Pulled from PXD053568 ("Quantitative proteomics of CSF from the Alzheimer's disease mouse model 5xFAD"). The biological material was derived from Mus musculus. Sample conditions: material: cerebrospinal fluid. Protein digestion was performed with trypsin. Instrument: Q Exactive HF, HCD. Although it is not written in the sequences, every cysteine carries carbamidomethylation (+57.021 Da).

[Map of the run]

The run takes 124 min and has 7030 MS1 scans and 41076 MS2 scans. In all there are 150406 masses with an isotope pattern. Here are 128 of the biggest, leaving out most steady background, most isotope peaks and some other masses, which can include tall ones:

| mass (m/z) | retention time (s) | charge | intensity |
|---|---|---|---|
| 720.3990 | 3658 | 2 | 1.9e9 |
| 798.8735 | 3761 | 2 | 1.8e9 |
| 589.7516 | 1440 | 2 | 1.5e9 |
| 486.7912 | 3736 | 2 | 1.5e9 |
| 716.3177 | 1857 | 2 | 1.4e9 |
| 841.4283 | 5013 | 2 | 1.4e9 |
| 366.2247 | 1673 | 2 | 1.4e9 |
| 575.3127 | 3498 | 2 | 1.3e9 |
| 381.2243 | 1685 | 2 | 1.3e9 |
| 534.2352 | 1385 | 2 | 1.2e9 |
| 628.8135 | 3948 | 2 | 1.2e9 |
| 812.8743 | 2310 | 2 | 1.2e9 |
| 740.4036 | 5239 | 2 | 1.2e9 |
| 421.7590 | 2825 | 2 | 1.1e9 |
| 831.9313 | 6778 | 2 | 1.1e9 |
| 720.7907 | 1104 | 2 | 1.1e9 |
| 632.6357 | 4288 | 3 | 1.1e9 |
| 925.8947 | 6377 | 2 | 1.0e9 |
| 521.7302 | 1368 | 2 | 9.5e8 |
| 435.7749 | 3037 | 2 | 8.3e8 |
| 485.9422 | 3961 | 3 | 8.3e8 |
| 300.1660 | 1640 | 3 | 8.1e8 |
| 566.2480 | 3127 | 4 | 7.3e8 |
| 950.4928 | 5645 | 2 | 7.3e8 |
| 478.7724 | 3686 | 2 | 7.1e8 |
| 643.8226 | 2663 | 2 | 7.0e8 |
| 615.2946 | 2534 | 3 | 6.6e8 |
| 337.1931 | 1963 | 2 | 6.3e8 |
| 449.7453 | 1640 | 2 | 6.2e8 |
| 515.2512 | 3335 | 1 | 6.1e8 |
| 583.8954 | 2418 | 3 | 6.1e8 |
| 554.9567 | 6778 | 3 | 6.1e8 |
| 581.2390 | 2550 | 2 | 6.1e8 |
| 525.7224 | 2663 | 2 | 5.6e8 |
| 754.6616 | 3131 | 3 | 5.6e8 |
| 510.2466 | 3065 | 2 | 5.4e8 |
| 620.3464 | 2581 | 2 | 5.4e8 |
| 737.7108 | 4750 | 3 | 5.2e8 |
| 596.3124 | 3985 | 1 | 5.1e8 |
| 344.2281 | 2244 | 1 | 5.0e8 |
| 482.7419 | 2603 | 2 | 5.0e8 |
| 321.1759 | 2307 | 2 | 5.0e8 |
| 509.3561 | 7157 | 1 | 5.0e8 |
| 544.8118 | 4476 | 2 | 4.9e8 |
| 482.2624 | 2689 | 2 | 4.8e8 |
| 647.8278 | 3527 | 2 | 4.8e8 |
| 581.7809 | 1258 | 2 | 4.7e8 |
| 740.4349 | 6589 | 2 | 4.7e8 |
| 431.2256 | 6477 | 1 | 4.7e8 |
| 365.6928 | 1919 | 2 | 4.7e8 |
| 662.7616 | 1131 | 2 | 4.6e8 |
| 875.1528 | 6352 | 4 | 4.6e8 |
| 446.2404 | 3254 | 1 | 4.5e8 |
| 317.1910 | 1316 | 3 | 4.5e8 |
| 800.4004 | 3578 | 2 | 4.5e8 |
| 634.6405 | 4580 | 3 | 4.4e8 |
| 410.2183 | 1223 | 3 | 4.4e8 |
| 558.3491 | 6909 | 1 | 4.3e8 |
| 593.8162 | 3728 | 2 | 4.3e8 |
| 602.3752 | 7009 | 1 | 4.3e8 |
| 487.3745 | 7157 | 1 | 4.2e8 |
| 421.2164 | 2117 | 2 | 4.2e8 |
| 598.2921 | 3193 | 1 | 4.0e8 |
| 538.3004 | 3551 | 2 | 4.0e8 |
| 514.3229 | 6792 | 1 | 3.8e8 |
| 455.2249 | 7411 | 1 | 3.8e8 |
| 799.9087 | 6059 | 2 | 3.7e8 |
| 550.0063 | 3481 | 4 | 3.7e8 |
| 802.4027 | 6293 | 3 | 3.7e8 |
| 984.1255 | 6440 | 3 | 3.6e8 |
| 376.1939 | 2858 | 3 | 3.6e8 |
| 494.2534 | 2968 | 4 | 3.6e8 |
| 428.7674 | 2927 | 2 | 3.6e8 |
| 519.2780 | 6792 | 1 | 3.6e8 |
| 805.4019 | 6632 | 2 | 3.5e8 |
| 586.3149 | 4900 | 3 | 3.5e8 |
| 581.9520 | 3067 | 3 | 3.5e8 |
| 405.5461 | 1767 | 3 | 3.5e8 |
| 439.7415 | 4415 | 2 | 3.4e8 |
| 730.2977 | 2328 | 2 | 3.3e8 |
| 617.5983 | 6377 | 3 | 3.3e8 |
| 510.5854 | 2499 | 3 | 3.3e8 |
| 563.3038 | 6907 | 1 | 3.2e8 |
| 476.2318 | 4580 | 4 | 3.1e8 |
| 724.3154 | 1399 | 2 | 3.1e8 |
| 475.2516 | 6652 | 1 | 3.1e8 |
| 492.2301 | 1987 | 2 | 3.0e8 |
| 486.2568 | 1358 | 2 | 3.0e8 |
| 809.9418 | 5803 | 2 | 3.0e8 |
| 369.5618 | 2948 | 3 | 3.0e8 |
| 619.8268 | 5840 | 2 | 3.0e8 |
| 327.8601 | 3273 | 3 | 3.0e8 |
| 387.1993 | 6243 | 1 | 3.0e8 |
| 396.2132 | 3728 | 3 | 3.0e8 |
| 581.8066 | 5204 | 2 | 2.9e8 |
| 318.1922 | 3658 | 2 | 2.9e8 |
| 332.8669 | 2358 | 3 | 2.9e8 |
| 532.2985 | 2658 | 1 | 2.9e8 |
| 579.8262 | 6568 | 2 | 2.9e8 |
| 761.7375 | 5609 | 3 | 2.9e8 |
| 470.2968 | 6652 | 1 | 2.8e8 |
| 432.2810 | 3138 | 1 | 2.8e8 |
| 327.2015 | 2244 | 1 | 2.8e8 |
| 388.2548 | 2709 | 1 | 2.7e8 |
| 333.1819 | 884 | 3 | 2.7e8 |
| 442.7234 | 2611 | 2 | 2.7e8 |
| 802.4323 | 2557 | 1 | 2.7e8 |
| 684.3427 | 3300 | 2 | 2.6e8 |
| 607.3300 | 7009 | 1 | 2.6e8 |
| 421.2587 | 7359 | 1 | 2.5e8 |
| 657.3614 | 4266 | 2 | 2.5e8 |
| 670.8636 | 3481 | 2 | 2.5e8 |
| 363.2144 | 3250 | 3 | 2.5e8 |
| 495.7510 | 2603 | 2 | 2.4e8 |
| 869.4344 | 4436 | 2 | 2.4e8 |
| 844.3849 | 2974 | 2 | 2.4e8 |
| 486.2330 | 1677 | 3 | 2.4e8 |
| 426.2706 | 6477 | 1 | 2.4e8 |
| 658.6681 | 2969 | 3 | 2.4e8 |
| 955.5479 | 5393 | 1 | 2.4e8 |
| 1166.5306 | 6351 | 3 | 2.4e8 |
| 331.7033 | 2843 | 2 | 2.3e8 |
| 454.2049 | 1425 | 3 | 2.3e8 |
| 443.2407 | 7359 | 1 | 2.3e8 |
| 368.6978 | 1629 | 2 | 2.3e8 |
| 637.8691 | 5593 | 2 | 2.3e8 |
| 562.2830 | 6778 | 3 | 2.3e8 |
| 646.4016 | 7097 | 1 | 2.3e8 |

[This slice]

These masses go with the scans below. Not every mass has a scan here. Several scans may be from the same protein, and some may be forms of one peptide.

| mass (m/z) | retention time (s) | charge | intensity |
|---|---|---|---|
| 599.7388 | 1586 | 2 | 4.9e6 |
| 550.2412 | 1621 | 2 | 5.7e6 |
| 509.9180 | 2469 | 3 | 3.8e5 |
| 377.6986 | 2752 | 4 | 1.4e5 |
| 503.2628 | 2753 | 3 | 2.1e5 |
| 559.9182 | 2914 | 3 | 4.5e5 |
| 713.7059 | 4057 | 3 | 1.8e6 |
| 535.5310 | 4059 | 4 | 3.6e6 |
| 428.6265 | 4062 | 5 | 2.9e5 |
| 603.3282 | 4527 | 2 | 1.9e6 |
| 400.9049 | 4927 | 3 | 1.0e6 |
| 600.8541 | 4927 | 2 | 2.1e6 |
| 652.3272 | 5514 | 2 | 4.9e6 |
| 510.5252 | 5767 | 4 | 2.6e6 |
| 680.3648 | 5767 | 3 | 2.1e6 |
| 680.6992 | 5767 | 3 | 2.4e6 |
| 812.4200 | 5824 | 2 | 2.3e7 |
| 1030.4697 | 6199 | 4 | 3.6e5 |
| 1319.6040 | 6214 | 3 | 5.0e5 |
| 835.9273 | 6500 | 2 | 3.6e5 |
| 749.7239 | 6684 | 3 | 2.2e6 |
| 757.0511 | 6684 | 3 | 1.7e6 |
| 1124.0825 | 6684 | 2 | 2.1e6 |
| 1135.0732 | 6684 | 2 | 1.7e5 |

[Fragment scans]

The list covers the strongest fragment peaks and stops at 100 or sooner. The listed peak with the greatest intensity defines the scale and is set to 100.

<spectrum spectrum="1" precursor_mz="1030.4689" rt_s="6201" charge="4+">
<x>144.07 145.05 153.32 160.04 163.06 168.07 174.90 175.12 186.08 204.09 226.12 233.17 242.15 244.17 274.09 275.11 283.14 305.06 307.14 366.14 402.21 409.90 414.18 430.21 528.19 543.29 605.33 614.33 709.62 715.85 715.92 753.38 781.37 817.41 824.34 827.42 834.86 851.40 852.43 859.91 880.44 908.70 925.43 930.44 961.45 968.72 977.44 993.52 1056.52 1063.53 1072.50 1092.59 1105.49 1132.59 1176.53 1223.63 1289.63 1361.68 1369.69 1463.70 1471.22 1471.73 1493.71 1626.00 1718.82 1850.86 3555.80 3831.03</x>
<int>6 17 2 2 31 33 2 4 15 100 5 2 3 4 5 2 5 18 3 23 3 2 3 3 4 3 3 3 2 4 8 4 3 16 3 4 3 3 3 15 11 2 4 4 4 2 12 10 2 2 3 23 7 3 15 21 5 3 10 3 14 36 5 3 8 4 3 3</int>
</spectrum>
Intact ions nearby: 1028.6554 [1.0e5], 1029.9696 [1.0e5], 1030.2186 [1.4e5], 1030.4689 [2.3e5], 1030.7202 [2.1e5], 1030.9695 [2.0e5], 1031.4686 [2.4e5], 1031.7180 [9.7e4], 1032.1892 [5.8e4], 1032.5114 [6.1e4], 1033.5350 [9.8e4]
Rank 1: GIMQDVHVLVMPQGFIAQCPDLN[Glycan:HexNAc2Hex6]R at M+2 (90%)
Ions assigned:
144.07  ox HexNAc fragment
168.07  ox HexNAc-2H2O
175.12  y1
186.08  ox HexNAc-H2O
204.09  ox HexNAc
226.12  internal PQ
283.14  internal PQG
366.14  ox HexHexNAc
414.18  internal MPQG
430.21  b4
528.19  ox Hex2HexNAc
543.29  internal PQGFI
614.33  y5
753.38  b14++
781.37  b7
880.44  b8
993.52  b9
1092.59  b10
1223.63  b11
1369.69  Y0++
1471.22  Y1++
1471.73  Y1++ iso1

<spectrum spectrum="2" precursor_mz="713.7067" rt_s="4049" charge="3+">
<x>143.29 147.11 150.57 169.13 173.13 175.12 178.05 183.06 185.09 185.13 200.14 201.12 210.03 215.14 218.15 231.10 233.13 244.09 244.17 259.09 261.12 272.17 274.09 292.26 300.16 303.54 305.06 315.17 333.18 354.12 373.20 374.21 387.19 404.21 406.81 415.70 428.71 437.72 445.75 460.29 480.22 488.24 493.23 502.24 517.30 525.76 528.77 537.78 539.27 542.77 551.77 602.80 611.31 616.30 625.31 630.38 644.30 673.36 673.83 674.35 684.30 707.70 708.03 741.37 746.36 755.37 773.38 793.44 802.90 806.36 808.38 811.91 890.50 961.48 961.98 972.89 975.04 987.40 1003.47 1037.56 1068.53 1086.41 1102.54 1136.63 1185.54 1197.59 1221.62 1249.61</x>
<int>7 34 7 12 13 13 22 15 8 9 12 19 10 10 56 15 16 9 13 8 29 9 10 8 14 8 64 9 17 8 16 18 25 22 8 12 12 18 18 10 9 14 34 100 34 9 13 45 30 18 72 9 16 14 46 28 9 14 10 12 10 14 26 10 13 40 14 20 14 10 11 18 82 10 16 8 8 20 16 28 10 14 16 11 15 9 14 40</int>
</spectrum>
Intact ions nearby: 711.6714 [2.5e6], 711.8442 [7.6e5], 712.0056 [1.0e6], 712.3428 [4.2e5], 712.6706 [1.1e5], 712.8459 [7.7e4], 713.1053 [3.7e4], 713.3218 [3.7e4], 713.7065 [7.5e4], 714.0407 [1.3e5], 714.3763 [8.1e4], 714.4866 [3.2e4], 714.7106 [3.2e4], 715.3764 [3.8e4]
Rank 1: SGTHRPHTEVFPYILADAK (99%)
Ions assigned:
147.11  y1
185.13  internal LA
200.14  y2-H2O
201.12  y2-NH3
218.15  y2
231.10  internal TE
233.13  internal PY-CO
261.12  internal PY
300.16  internal LAD
315.17  y3-H2O
333.18  y3
374.21  internal PYI
387.19  b7++
404.21  y4
428.71  b8-H2O++
437.72  b8++
445.75  y8++
493.23  b9-H2O++
502.24  b9++
517.30  y5
539.27  b5
542.77  b10-H2O++
551.77  b10++
616.30  b11-H2O++
625.31  b11++
630.38  y6
673.36  internal PYILAD
673.83  b12++
707.70  precursor-H2O+++
708.03  precursor-NH3+++
746.36  b13-H2O++
755.37  b13++
773.38  b7
793.44  y7
802.90  b14-H2O++
811.91  b14++
890.50  y8
961.48  b17++
961.98  b17++ iso1
1003.47  b9
1037.56  y9
1102.54  b10
1136.63  y10
1221.62  a11
1249.61  b11

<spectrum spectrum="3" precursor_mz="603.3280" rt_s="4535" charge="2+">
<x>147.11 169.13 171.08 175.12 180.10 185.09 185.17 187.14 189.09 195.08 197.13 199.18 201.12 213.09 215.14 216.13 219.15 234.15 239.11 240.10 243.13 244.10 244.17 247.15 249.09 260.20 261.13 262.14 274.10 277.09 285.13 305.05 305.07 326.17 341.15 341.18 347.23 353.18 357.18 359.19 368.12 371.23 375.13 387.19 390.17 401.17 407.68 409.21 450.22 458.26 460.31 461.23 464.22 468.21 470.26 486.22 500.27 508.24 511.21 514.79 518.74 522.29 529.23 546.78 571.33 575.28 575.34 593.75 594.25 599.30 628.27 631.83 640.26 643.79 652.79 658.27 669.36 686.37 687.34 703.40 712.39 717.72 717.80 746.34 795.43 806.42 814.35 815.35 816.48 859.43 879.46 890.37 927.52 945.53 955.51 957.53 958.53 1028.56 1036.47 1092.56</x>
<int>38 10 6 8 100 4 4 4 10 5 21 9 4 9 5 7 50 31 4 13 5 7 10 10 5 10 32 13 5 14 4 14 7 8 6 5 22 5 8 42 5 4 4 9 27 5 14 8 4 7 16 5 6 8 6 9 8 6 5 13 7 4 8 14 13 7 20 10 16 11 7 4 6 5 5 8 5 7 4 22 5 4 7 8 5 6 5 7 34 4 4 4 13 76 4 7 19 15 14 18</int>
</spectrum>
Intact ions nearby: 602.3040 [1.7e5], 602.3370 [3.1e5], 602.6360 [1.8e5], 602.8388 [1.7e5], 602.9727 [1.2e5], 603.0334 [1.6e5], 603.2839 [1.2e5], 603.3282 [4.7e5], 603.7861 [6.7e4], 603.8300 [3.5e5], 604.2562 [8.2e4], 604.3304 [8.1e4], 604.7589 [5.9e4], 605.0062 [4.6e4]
Rank 1: IM[Oxidation]ELQDILSK (99%)
Ions assigned:
147.11  y1
197.13  b2-CH4SO
216.13  y2-H2O
234.15  y2
261.13  b2
326.17  b3-CH4SO
347.23  y3
357.18  internal LQD
390.17  b3
460.31  y4
470.26  internal LQDI
486.22  internal ELQD
514.79  y9-CH4SO++
546.78  y9++
571.33  precursor-CH4SO++
575.34  y5
686.37  y6-NH3
703.40  y6
746.34  b6
795.43  b7-CH4SO
816.48  y7
859.43  b7
927.52  y8-H2O
945.53  y8
1028.56  y9-CH4SO
1092.56  y9

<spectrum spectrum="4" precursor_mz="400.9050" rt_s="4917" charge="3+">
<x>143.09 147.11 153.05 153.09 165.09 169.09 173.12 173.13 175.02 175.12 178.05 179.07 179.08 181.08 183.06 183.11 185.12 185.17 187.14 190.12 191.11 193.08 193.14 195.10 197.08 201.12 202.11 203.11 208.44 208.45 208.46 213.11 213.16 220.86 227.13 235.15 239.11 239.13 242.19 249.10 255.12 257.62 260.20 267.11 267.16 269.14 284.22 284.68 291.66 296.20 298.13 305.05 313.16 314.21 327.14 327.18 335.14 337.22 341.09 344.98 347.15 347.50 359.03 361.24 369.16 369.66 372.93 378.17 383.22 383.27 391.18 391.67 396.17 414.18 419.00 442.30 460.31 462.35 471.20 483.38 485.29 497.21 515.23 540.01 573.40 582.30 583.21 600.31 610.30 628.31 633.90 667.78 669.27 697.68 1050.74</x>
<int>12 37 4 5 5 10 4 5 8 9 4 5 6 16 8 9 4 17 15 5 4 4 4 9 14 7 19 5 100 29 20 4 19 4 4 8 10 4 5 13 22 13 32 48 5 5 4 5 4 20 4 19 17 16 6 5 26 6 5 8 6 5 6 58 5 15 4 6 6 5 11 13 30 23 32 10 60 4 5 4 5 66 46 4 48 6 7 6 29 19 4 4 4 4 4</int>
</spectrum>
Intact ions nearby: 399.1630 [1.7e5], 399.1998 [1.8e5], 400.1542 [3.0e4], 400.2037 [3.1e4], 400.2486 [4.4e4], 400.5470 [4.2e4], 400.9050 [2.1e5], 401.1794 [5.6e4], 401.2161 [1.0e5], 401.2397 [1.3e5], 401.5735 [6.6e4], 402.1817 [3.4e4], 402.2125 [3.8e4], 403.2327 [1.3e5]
Rank 1: HEFTILVTLK (99%)
Ions assigned:
147.11  y1
173.13  internal VT-CO
183.11  internal VT-H2O
185.17  internal LV-CO
201.12  internal VT
213.16  internal LV
239.11  a2
242.19  y2-H2O
249.10  b2-H2O
260.20  y2
267.11  b2
296.20  internal LVT-H2O
314.21  internal LVT
361.24  y3
396.17  b3-H2O
414.18  b3
442.30  y4-H2O
460.31  y4
497.21  b4-H2O
515.23  b4
573.40  y5
600.31  a5
610.30  b5-H2O
628.31  b5

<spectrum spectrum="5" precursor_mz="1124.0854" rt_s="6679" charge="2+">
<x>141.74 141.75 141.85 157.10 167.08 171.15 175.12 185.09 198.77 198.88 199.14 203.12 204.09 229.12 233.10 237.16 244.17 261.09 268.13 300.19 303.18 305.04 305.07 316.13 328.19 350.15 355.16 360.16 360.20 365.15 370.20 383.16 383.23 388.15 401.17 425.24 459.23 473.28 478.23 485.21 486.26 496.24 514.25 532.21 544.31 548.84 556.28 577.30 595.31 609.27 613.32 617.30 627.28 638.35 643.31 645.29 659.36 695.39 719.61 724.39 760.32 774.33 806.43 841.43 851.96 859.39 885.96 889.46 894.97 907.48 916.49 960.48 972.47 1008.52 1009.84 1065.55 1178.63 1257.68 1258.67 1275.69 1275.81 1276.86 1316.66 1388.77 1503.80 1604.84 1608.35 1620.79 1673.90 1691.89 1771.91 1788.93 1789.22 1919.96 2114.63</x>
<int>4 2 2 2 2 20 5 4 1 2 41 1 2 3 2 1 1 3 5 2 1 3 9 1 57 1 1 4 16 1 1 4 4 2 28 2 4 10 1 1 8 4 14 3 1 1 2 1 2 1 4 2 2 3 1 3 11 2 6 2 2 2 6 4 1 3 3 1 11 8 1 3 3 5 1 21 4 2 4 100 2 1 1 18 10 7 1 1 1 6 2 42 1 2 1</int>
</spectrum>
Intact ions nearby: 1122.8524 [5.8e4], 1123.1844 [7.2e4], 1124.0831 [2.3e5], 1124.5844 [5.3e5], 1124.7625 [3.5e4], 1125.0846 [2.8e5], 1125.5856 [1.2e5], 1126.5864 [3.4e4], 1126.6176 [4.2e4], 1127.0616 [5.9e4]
Rank 1: VVEMPSTDLPLGTTFWLGQR (99%)
Ions assigned:
157.10  internal PS-CO
167.08  internal PS-H2O
171.15  a2
175.12  y1
185.09  internal PS
199.14  b2
229.12  internal VE
233.10  internal EM-CO
261.09  internal EM
300.19  a3
303.18  y2
316.13  internal MPS
328.19  b3
360.16  internal VEM
360.20  y3
401.17  internal PSTD
459.23  b4
473.28  y4
514.25  internal PSTDL
556.28  b5
638.35  y11++
659.36  y5
806.43  y6
859.39  b8
885.96  y16-H2O++
889.46  y7-H2O
894.97  y16++
907.48  y7
960.48  y17++
972.47  b9
1008.52  y8
1065.55  y9
1178.63  y10
1257.68  y11-H2O
1258.67  y11-NH3
1275.69  y11
1388.77  y12
1503.80  y13
1604.84  y14
1691.89  y15
1771.91  y16-NH3
1788.93  y16
1919.96  y17

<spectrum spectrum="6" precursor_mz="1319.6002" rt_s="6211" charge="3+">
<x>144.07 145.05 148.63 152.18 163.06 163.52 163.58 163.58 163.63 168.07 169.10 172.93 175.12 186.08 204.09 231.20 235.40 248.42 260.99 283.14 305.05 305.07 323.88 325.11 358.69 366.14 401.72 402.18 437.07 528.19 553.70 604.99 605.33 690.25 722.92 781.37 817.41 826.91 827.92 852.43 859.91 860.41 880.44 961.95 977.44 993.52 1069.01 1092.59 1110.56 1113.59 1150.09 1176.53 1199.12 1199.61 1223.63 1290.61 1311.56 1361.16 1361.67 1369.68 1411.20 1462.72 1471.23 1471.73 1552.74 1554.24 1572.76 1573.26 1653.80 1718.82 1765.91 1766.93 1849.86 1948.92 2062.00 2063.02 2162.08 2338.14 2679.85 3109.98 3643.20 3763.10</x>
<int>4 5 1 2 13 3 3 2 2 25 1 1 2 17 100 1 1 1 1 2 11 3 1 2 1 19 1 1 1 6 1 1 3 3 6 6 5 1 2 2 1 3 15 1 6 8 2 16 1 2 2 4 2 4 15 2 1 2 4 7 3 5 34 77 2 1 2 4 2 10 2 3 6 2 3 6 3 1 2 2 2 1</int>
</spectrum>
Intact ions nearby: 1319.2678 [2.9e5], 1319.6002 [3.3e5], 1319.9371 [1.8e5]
Rank 1: GIMQDVHVLVMPQGFIAQCPDLN[Glycan:HexNAc2Hex5]R at M+2 (90%)
Ions assigned:
144.07  ox HexNAc fragment
168.07  ox HexNAc-2H2O
175.12  y1
186.08  ox HexNAc-H2O
204.09  ox HexNAc
283.14  internal PQG
366.14  ox HexHexNAc
528.19  ox Hex2HexNAc
781.37  b7
826.91  b15++
852.43  a8
880.44  b8
993.52  b9
1092.59  b10
1223.63  b11
1290.61  y11
1369.68  Y0++
1471.23  Y1++
1471.73  Y1++ iso1
1572.76  Y2++
1573.26  Y2++ iso1
1653.80  Y3++
1765.91  b16

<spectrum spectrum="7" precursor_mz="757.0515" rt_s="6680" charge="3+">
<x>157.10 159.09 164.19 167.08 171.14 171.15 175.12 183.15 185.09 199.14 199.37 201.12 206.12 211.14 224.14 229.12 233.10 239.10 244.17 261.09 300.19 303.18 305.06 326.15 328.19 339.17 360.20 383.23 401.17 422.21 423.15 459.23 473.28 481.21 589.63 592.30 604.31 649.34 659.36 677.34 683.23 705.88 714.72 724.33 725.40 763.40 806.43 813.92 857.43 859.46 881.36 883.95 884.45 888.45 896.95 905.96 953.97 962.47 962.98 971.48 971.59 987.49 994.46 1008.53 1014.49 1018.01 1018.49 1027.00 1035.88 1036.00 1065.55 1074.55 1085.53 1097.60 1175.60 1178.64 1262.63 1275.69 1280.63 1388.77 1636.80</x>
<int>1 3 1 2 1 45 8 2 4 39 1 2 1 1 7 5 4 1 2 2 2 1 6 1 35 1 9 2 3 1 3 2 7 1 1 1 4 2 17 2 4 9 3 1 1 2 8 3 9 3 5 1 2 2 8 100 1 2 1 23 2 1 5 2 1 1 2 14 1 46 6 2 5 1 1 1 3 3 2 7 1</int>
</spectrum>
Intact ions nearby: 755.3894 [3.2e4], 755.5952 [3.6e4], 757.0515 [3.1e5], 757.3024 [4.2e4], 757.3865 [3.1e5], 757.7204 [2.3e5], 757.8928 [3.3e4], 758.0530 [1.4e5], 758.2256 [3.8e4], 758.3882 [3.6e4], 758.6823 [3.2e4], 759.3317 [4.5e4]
Against scan 5, this peptide measures about 21.98 Da heavier. The peaks in common include that scan's y3, y4, y6, y8, y9, y10, y11 and y12. Shifted by that mass, divided by the ion's charge: scan 5's b8 to 881.36, b9 to 994.46, y16++ to 905.96, y17++ to 971.48.
Rank 1: VVEMPSTDLPLGTTFWLGQR with a sodium ion in place of a proton (+21.982 Da) (unlocalised) (90%)
Ions assigned:
157.10  internal PS-CO
159.09  imm W
167.08  internal PS-H2O
171.15  a2
175.12  y1
183.15  internal LP-CO
185.09  internal PS
199.14  b2
201.12  internal VE-CO
211.14  internal LP
229.12  internal VE
233.10  internal EM-CO
261.09  internal EM
300.19  a3
303.18  y2
328.19  b3
360.20  y3
423.15  internal PSTD[Cation:Na]
459.23  b4
473.28  y4
763.40  y13++
806.43  y6
813.92  y14++
857.43  y15++
881.36  b8
896.95  y16-H2O++
905.96  y16++
962.47  y17-H2O++
971.48  y17++
994.46  b9
1008.53  y8
1027.00  y18-H2O++
1036.00  y18++
1065.55  y9
1085.53  y19++
1178.64  y10
1275.69  y11
1388.77  y12

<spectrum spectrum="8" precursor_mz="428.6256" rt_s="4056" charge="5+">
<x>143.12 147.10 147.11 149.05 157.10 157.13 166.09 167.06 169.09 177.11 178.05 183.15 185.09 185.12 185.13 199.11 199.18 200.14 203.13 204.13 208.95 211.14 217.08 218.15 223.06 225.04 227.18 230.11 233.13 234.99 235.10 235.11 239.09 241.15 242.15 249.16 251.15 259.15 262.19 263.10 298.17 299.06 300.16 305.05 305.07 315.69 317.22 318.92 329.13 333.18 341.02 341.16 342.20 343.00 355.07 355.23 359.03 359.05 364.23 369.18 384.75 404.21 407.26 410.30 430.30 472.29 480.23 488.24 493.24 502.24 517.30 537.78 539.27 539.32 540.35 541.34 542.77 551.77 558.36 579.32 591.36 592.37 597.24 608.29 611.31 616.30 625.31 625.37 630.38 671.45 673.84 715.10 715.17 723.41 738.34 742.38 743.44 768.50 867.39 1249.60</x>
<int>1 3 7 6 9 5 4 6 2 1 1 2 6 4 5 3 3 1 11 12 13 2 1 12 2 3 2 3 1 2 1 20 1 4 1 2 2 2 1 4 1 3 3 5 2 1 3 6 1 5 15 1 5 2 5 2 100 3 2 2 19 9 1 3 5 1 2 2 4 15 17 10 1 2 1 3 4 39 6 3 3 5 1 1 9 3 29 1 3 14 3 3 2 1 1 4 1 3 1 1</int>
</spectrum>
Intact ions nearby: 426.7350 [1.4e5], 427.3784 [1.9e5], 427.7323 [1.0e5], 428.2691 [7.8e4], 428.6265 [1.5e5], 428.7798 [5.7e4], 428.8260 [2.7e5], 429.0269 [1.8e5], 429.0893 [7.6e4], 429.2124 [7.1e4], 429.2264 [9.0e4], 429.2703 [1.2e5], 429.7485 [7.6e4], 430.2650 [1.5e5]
Same neutral mass as scan 2, at another charge and at about the same time. The peaks in common include that scan's b11++, b12++, y1, y2, y3, y4, y5 and y6.
Rank 1: SGTHRPHTEVFPYILADAK (99%)
Ions assigned:
147.11  y1
200.14  y2-H2O
218.15  y2
259.15  y5++
300.16  internal LAD
315.69  y6++
333.18  y3
404.21  y4
493.24  b9-H2O++
502.24  b9++
517.30  y5
539.27  b5
542.77  b10-H2O++
551.77  b10++
616.30  b11-H2O++
625.31  b11++
630.38  y6
673.84  b12++
1249.60  b11

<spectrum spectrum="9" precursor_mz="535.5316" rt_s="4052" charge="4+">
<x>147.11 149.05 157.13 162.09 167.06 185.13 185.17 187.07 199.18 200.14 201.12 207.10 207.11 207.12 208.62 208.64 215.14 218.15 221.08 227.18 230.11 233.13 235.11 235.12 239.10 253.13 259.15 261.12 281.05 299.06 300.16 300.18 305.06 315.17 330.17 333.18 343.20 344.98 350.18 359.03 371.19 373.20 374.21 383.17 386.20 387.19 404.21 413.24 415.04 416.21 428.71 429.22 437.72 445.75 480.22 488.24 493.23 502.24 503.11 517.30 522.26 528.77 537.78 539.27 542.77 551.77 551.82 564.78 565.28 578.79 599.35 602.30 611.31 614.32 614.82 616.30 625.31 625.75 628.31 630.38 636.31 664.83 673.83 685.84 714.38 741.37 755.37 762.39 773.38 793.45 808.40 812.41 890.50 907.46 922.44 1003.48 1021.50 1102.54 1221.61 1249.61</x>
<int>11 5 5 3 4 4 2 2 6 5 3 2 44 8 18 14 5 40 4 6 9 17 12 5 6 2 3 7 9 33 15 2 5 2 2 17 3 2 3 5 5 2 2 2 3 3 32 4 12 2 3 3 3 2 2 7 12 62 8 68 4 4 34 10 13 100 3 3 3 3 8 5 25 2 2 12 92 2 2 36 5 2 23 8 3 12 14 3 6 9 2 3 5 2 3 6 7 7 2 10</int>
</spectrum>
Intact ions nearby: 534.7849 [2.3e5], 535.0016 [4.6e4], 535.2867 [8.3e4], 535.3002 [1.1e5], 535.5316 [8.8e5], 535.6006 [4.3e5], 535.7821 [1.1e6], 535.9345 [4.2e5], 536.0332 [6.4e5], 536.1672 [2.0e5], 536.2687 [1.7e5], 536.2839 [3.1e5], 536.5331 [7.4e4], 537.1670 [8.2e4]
The same neutral mass as scan 2, at another charge and at about the same time. Recurring here: scan 2's y2, y3, y4, y5, y6, y7, y8 and y8++.
Rank 1: SGTHRPHTEVFPYILADAK (99%)
Ions assigned:
147.11  y1
157.13  internal LA-CO
185.13  internal LA
187.07  internal AD
199.18  internal IL-CO
200.14  y2-H2O
201.12  y2-NH3
207.12  internal PH-CO
218.15  y2
227.18  internal IL
233.13  internal PY-CO
235.12  internal PH
259.15  y5++
261.12  internal PY
300.16  internal LAD
315.17  y3-H2O
330.17  internal TEV
333.18  y3
371.19  internal LADA
374.21  internal PYI
383.17  b4
386.20  y4-H2O
387.19  b7++
404.21  y4
413.24  internal ILAD
428.71  b8-H2O++
437.72  b8++
445.75  y8++
493.23  b9-H2O++
502.24  b9++
517.30  y5
539.27  b5
542.77  b10-H2O++
551.77  b10++
616.30  b11-H2O++
625.31  b11++
630.38  y6
664.83  b12-H2O++
673.83  b12++
755.37  b13++
773.38  b7
793.45  y7
890.50  y8
1003.48  b9
1102.54  b10
1221.61  a11
1249.61  b11

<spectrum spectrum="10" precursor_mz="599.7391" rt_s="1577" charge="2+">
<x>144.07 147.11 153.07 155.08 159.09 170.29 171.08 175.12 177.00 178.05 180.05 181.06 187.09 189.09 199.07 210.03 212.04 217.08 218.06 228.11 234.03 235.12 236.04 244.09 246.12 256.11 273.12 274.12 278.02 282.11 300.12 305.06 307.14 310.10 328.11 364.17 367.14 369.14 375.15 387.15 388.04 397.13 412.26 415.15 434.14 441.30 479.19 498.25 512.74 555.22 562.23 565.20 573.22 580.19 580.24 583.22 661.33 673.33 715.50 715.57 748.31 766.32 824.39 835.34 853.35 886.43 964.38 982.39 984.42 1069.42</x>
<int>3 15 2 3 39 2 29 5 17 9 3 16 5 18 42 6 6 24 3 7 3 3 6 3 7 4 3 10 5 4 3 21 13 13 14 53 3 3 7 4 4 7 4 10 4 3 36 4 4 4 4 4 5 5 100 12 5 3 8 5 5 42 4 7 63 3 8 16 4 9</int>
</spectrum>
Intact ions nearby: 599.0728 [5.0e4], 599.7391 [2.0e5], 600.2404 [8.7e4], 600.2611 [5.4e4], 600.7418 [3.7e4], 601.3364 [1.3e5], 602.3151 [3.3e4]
Rank 1: ESESWTDGCK (99%)
Ions assigned:
147.11  y1
159.09  imm W
189.09  a2
199.07  b2-H2O
217.08  b2
218.06  internal GC
246.12  internal SW-CO
256.11  internal SW-H2O
274.12  internal SW
282.11  y5-NH3++
307.14  y2
328.11  b3-H2O
364.17  y3
375.15  y6-NH3++
415.15  b4-H2O
434.14  internal TDGC
479.19  y4
562.23  y5-H2O
580.24  y5
748.31  y6-H2O
766.32  y6
835.34  y7-H2O
853.35  y7
964.38  y8-H2O
982.39  y8
1069.42  y9

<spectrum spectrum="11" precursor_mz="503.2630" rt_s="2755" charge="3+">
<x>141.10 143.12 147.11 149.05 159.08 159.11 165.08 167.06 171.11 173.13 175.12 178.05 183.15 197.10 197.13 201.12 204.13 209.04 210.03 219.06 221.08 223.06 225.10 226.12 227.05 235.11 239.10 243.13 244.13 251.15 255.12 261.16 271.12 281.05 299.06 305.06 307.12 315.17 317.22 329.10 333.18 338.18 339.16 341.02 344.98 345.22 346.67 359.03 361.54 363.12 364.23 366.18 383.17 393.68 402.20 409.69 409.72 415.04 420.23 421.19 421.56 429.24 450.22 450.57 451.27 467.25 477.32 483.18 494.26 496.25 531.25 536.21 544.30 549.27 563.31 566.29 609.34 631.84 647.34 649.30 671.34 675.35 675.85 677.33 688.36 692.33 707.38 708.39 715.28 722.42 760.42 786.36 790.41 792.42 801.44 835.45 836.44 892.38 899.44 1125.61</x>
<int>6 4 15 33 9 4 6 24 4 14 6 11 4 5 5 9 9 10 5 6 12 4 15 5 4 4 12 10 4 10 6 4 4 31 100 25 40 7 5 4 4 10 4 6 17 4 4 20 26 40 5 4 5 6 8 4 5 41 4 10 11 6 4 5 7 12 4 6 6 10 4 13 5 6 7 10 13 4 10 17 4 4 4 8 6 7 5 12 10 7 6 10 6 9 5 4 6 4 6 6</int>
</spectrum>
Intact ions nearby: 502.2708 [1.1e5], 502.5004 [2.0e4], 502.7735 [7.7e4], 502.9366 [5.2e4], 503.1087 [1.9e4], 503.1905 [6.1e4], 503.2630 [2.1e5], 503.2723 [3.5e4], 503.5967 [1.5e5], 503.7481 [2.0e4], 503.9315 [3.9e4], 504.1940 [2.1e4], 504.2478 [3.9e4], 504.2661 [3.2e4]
Rank 1: SASHLILHIDCNK (99%)
Ions assigned:
147.11  y1
159.08  b2
244.13  y2-NH3
261.16  y2
383.17  b4
393.68  y6++
421.19  y3
421.56  y10+++
450.22  y7++
450.57  y11+++
496.25  b5
536.21  y4
544.30  b10++
563.31  y9++
609.34  b6
631.84  y10++
649.30  y5
675.35  y11++
675.85  y11++ iso1
722.42  b7
786.36  y6
899.44  y7
1125.61  y9

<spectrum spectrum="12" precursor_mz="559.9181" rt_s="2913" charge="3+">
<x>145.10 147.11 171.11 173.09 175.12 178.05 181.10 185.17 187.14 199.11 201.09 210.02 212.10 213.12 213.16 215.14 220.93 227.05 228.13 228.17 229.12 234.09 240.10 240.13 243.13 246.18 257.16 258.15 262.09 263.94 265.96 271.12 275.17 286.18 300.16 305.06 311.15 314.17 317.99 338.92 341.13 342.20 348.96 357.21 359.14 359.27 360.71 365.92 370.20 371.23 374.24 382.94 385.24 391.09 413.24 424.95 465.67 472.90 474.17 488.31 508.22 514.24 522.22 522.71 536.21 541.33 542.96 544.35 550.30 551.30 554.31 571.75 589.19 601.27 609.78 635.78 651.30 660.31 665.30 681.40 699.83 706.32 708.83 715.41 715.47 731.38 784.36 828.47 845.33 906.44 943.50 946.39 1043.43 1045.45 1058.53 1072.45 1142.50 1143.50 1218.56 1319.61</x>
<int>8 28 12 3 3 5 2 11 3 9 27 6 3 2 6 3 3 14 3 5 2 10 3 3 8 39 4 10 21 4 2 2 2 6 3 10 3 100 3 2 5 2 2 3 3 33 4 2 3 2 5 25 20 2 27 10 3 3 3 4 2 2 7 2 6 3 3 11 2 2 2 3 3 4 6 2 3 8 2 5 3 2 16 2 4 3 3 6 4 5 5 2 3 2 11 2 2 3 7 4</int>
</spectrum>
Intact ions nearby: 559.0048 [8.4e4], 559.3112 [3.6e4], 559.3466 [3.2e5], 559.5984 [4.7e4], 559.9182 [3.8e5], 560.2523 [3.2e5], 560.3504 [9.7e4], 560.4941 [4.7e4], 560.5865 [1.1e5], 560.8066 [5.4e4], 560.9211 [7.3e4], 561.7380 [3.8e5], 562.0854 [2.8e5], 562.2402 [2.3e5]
Rank 1: TCPTCN[Deamidated]DFHGLVQK (99%)
Ions assigned:
147.11  y1
234.09  a2
257.16  y2-H2O
258.15  y2-NH3
262.09  b2
275.17  y2
341.13  b3-H2O
357.21  y3-NH3
359.14  b3
374.24  y3
391.09  internal CN[Deamidated]D
474.17  internal PTCN[Deamidated]
544.35  y5
589.19  internal PTCN[Deamidated]D
601.27  y10-NH3++
609.78  y10++
651.30  y11-H2O++
660.31  y11++
681.40  y6
699.83  y12-H2O++
708.83  y12++
828.47  y7
943.50  y8
1058.53  y9
1218.56  y10
1319.61  y11

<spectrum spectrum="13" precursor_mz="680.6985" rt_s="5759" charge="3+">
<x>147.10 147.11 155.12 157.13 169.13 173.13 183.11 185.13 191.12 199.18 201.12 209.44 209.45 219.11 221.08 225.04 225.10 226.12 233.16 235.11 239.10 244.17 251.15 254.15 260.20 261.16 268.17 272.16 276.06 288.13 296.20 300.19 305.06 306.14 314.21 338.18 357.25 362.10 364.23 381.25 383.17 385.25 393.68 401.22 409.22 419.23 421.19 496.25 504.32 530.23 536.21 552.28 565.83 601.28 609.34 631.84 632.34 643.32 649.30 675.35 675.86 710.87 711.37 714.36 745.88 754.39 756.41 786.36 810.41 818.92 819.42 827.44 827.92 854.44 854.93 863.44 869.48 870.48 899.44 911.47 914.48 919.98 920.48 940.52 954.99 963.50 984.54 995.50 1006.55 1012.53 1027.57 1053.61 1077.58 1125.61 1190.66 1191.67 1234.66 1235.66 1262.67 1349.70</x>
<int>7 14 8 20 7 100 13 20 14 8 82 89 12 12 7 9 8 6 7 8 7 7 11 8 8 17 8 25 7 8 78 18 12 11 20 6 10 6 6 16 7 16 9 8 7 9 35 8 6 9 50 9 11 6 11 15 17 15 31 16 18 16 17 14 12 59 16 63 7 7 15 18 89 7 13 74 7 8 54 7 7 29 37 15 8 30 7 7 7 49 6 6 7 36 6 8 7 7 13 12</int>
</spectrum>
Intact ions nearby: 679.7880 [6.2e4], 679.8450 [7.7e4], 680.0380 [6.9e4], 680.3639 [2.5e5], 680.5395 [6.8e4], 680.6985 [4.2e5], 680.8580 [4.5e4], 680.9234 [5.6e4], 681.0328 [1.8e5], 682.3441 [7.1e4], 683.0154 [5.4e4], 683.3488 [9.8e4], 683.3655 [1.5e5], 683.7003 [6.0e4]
Rank 1: LSLAFSASHLILHIDCNK at M+1 (99%)
Ions assigned:
147.11  y1
157.13  internal LA-CO
173.13  a2
183.11  b2-H2O
185.13  internal LA
191.12  internal AF-CO
201.12  b2
219.11  internal AF
225.10  internal SH
235.11  internal FS
251.15  internal HL
254.15  internal SLA-H2O
261.16  y2
272.16  internal SLA
276.06  internal DC
288.13  internal AFS-H2O
296.20  b3-H2O
306.14  internal AFS
314.21  b3
338.18  internal SHL
357.25  a4
364.23  internal HLI
383.17  internal SASH
385.25  b4
393.68  y6++
409.22  internal ASHL
419.23  internal SLAF
421.19  y3
536.21  y4
631.84  y10++
632.34  y10++ iso1
649.30  y5
675.35  y11++
675.86  y11++ iso1
710.87  y12++
711.37  y12++ iso1
745.88  y13-NH3++
754.39  y13++
786.36  y6
818.92  y14-H2O++
819.42  y14-NH3++
827.92  y14++
854.44  y15-H2O++
854.93  y15-NH3++
863.44  y15++
899.44  y7
911.47  y16-NH3++
914.48  b9
919.98  y16++
920.48  y16++ iso1
954.99  y17-NH3++
963.50  y17++
995.50  y8-NH3
1012.53  y8
1027.57  b10
1125.61  y9
1262.67  y10
1349.70  y11

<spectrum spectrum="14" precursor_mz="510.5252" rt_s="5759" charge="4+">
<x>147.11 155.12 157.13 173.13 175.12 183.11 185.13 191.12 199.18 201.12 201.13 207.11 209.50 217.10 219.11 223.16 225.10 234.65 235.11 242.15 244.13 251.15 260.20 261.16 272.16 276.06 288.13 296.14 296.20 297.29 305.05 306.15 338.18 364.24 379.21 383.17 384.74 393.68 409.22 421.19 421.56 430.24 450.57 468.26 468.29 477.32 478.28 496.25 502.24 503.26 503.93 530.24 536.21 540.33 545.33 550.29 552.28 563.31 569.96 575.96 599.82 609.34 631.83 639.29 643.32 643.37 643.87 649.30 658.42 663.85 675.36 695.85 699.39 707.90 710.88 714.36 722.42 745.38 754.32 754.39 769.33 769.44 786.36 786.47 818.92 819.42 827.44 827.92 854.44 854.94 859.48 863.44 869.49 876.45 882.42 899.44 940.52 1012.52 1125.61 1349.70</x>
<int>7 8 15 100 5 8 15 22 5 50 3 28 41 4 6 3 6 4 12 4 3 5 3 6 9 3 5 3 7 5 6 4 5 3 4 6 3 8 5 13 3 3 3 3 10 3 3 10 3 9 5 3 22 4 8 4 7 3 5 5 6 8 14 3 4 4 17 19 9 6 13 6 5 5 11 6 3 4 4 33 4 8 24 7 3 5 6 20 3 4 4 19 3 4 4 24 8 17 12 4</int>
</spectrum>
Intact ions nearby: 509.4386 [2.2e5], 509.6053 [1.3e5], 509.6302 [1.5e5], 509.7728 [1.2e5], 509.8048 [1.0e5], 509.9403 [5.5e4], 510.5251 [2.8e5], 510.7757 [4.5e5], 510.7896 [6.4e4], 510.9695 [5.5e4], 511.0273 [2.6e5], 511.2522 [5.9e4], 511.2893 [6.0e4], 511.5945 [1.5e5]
Against scan 11, this peptide measures about 531.30 Da heavier. Shared peaks include scan 11's y6++, y7, y9, y9++, y10++, y10+++, y11++ and y11+++.
Rank 1: LSLAFSASHLILHIDCNK (99%)
Ions assigned:
147.11  y1
157.13  internal LA-CO
173.13  a2
183.11  b2-H2O
185.13  internal LA
191.12  internal AF-CO
201.12  b2
207.11  internal FS-CO
217.10  internal FS-H2O
219.11  internal AF
223.16  internal HL-CO
225.10  internal SH
235.11  internal FS
244.13  y2-NH3
251.15  internal HL
261.16  y2
272.16  internal SLA
276.06  internal DC
288.13  internal AFS-H2O
296.14  internal ASH
296.20  b3-H2O
306.15  internal AFS
338.18  y8+++
364.24  internal HLI
383.17  internal SASH
393.68  y6++
409.22  internal ASHL
421.19  y3
421.56  y10+++
450.57  y11+++
477.32  internal HLIL
503.26  y13+++
536.21  y4
552.28  y14+++
563.31  y9++
575.96  y15+++
631.83  y10++
649.30  y5
675.36  y11++
710.88  y12++
745.38  y13-H2O++
754.39  y13++
769.33  y6-NH3
786.36  y6
818.92  y14-H2O++
819.42  y14-NH3++
827.92  y14++
854.44  y15-H2O++
854.94  y15-H2O++ iso1
863.44  y15++
882.42  y7-NH3
899.44  y7
1012.52  y8
1125.61  y9
1349.70  y11

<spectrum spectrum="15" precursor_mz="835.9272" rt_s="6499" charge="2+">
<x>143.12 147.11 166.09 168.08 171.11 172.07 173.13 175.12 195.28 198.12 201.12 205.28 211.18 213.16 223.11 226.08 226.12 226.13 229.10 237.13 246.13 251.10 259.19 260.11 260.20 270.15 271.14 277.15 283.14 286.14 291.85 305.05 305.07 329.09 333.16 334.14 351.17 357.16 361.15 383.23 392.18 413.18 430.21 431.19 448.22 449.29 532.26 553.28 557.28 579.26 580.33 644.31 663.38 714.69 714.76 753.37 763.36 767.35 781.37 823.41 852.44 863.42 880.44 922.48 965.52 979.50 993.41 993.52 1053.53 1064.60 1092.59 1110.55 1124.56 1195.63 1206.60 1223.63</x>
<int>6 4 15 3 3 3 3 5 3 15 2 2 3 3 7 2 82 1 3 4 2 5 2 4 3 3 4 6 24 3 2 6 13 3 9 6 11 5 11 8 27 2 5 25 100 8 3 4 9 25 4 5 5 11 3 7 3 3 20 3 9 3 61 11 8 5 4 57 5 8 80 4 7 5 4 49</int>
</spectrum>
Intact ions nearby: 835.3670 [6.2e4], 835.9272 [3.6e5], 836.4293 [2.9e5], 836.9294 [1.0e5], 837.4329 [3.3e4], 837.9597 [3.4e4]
Rank 1: GIMQDVHVLVMPQGF (99%)
Ions assigned:
143.12  a2
166.09  y1
171.11  b2
198.12  internal PQ-CO
213.16  internal VL
223.11  y2
226.12  internal PQ
229.10  internal MP
237.13  internal VH
260.11  internal MQ
283.14  internal PQG
333.16  y3-H2O
334.14  y3-NH3
351.17  y3
357.16  internal MPQ
430.21  b4
431.19  y4-NH3
448.22  y4
449.29  internal VHVL
579.26  y5
644.31  b6
753.37  a7
763.36  b7-H2O
781.37  b7
852.44  a8
880.44  b8
965.52  a9
993.52  b9
1064.60  a10
1092.59  b10
1195.63  a11
1206.60  b11-NH3
1223.63  b11

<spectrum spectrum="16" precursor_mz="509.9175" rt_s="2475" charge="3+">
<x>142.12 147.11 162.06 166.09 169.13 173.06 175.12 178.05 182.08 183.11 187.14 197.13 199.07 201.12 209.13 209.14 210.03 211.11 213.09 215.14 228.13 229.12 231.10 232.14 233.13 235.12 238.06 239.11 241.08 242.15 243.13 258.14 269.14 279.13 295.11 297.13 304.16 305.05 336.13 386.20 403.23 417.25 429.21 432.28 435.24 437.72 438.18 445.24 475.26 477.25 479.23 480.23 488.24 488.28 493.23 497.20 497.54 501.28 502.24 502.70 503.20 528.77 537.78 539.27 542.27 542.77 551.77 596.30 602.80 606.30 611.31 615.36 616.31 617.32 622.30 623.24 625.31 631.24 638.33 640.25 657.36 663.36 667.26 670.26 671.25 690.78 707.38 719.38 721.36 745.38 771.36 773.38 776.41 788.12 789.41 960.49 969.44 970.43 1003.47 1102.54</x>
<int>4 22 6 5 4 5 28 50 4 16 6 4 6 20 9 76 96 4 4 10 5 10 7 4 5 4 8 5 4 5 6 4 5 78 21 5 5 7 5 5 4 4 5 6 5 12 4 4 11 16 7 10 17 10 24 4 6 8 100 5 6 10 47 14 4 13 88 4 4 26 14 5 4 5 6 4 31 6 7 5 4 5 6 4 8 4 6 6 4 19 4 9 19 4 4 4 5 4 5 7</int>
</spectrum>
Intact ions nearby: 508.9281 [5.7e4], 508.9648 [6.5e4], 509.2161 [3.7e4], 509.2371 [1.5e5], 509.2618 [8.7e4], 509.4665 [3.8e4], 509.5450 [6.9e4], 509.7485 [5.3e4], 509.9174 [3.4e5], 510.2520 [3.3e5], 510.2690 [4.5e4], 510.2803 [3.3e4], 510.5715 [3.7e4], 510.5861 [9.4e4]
Compared with scan 8, the neutral mass is about 611.36 Da lighter. The peaks in common include scan 8's b5, b9++, b10++ and b11++.
Rank 1: SGTHRPHTEVFPY (99%)
Ions assigned:
182.08  y1
279.13  y2
437.72  b8++
493.23  b9-H2O++
502.24  b9++
539.27  b5
542.77  b10-H2O++
551.77  b10++
616.31  b11-H2O++
625.31  b11++
745.38  a7
773.38  b7
1003.47  b9
1102.54  b10

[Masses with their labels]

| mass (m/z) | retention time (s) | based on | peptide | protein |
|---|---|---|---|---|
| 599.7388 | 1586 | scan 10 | ESESWTDGCK | Nell2 |
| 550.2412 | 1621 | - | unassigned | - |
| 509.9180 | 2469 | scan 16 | SGTHRPHTEVFPY | Nell2 |
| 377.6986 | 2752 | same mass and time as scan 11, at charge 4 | SASHLILHIDCNK | Nell2 |
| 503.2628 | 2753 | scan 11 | SASHLILHIDCNK | Nell2 |
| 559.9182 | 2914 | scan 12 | TCPTCN[Deamidated]DFHGLVQK | Nell2 |
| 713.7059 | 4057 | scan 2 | SGTHRPHTEVFPYILADAK | Nell2 |
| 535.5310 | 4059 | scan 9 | SGTHRPHTEVFPYILADAK | Nell2 |
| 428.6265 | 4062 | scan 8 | SGTHRPHTEVFPYILADAK | Nell2 |
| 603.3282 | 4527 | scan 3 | IM[Oxidation]ELQDILSK | Nell2 |
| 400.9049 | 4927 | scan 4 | HEFTILVTLK | Nell2 |
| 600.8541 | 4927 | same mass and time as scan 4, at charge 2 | HEFTILVTLK | Nell2 |
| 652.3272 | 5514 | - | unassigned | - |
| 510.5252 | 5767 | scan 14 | LSLAFSASHLILHIDCNK | Nell2 |
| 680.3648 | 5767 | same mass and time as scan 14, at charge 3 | LSLAFSASHLILHIDCNK | Nell2 |
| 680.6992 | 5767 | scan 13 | LSLAFSASHLILHIDCNK at M+1 | Nell2 |
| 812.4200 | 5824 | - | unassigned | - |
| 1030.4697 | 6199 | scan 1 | GIMQDVHVLVMPQGFIAQCPDLN[Glycan:HexNAc2Hex6]R at M+2 | Nell2 |
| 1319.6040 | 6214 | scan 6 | GIMQDVHVLVMPQGFIAQCPDLN[Glycan:HexNAc2Hex5]R at M+2 | Nell2 |
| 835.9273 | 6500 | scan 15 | GIMQDVHVLVMPQGF | Nell2 |
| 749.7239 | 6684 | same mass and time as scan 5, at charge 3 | VVEMPSTDLPLGTTFWLGQR | Nell2 |
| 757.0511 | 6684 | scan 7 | VVEMPSTDLPLGTTFWLGQR with a sodium ion in place of a proton (+21.982 Da); the site is not settled | Nell2 |
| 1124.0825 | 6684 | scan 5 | VVEMPSTDLPLGTTFWLGQR | Nell2 |
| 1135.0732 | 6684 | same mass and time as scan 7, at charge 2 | VVEMPSTDLPLGTTFWLGQR + a sodium ion in place of a proton (+21.982 Da) (site open) | Nell2 |

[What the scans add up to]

- Scans 1, 2, 3, 4, 5, 6, 7, 8, 9, 10, 11, 12, 13, 14, 15 and 16: 11 peptides of Protein kinase C-binding protein NELL2 (Nell2, Q61220). These scans cover residues 88-97, 134-152, 156-173, 178-197, 206-253 and 286-295 of its 819 residues.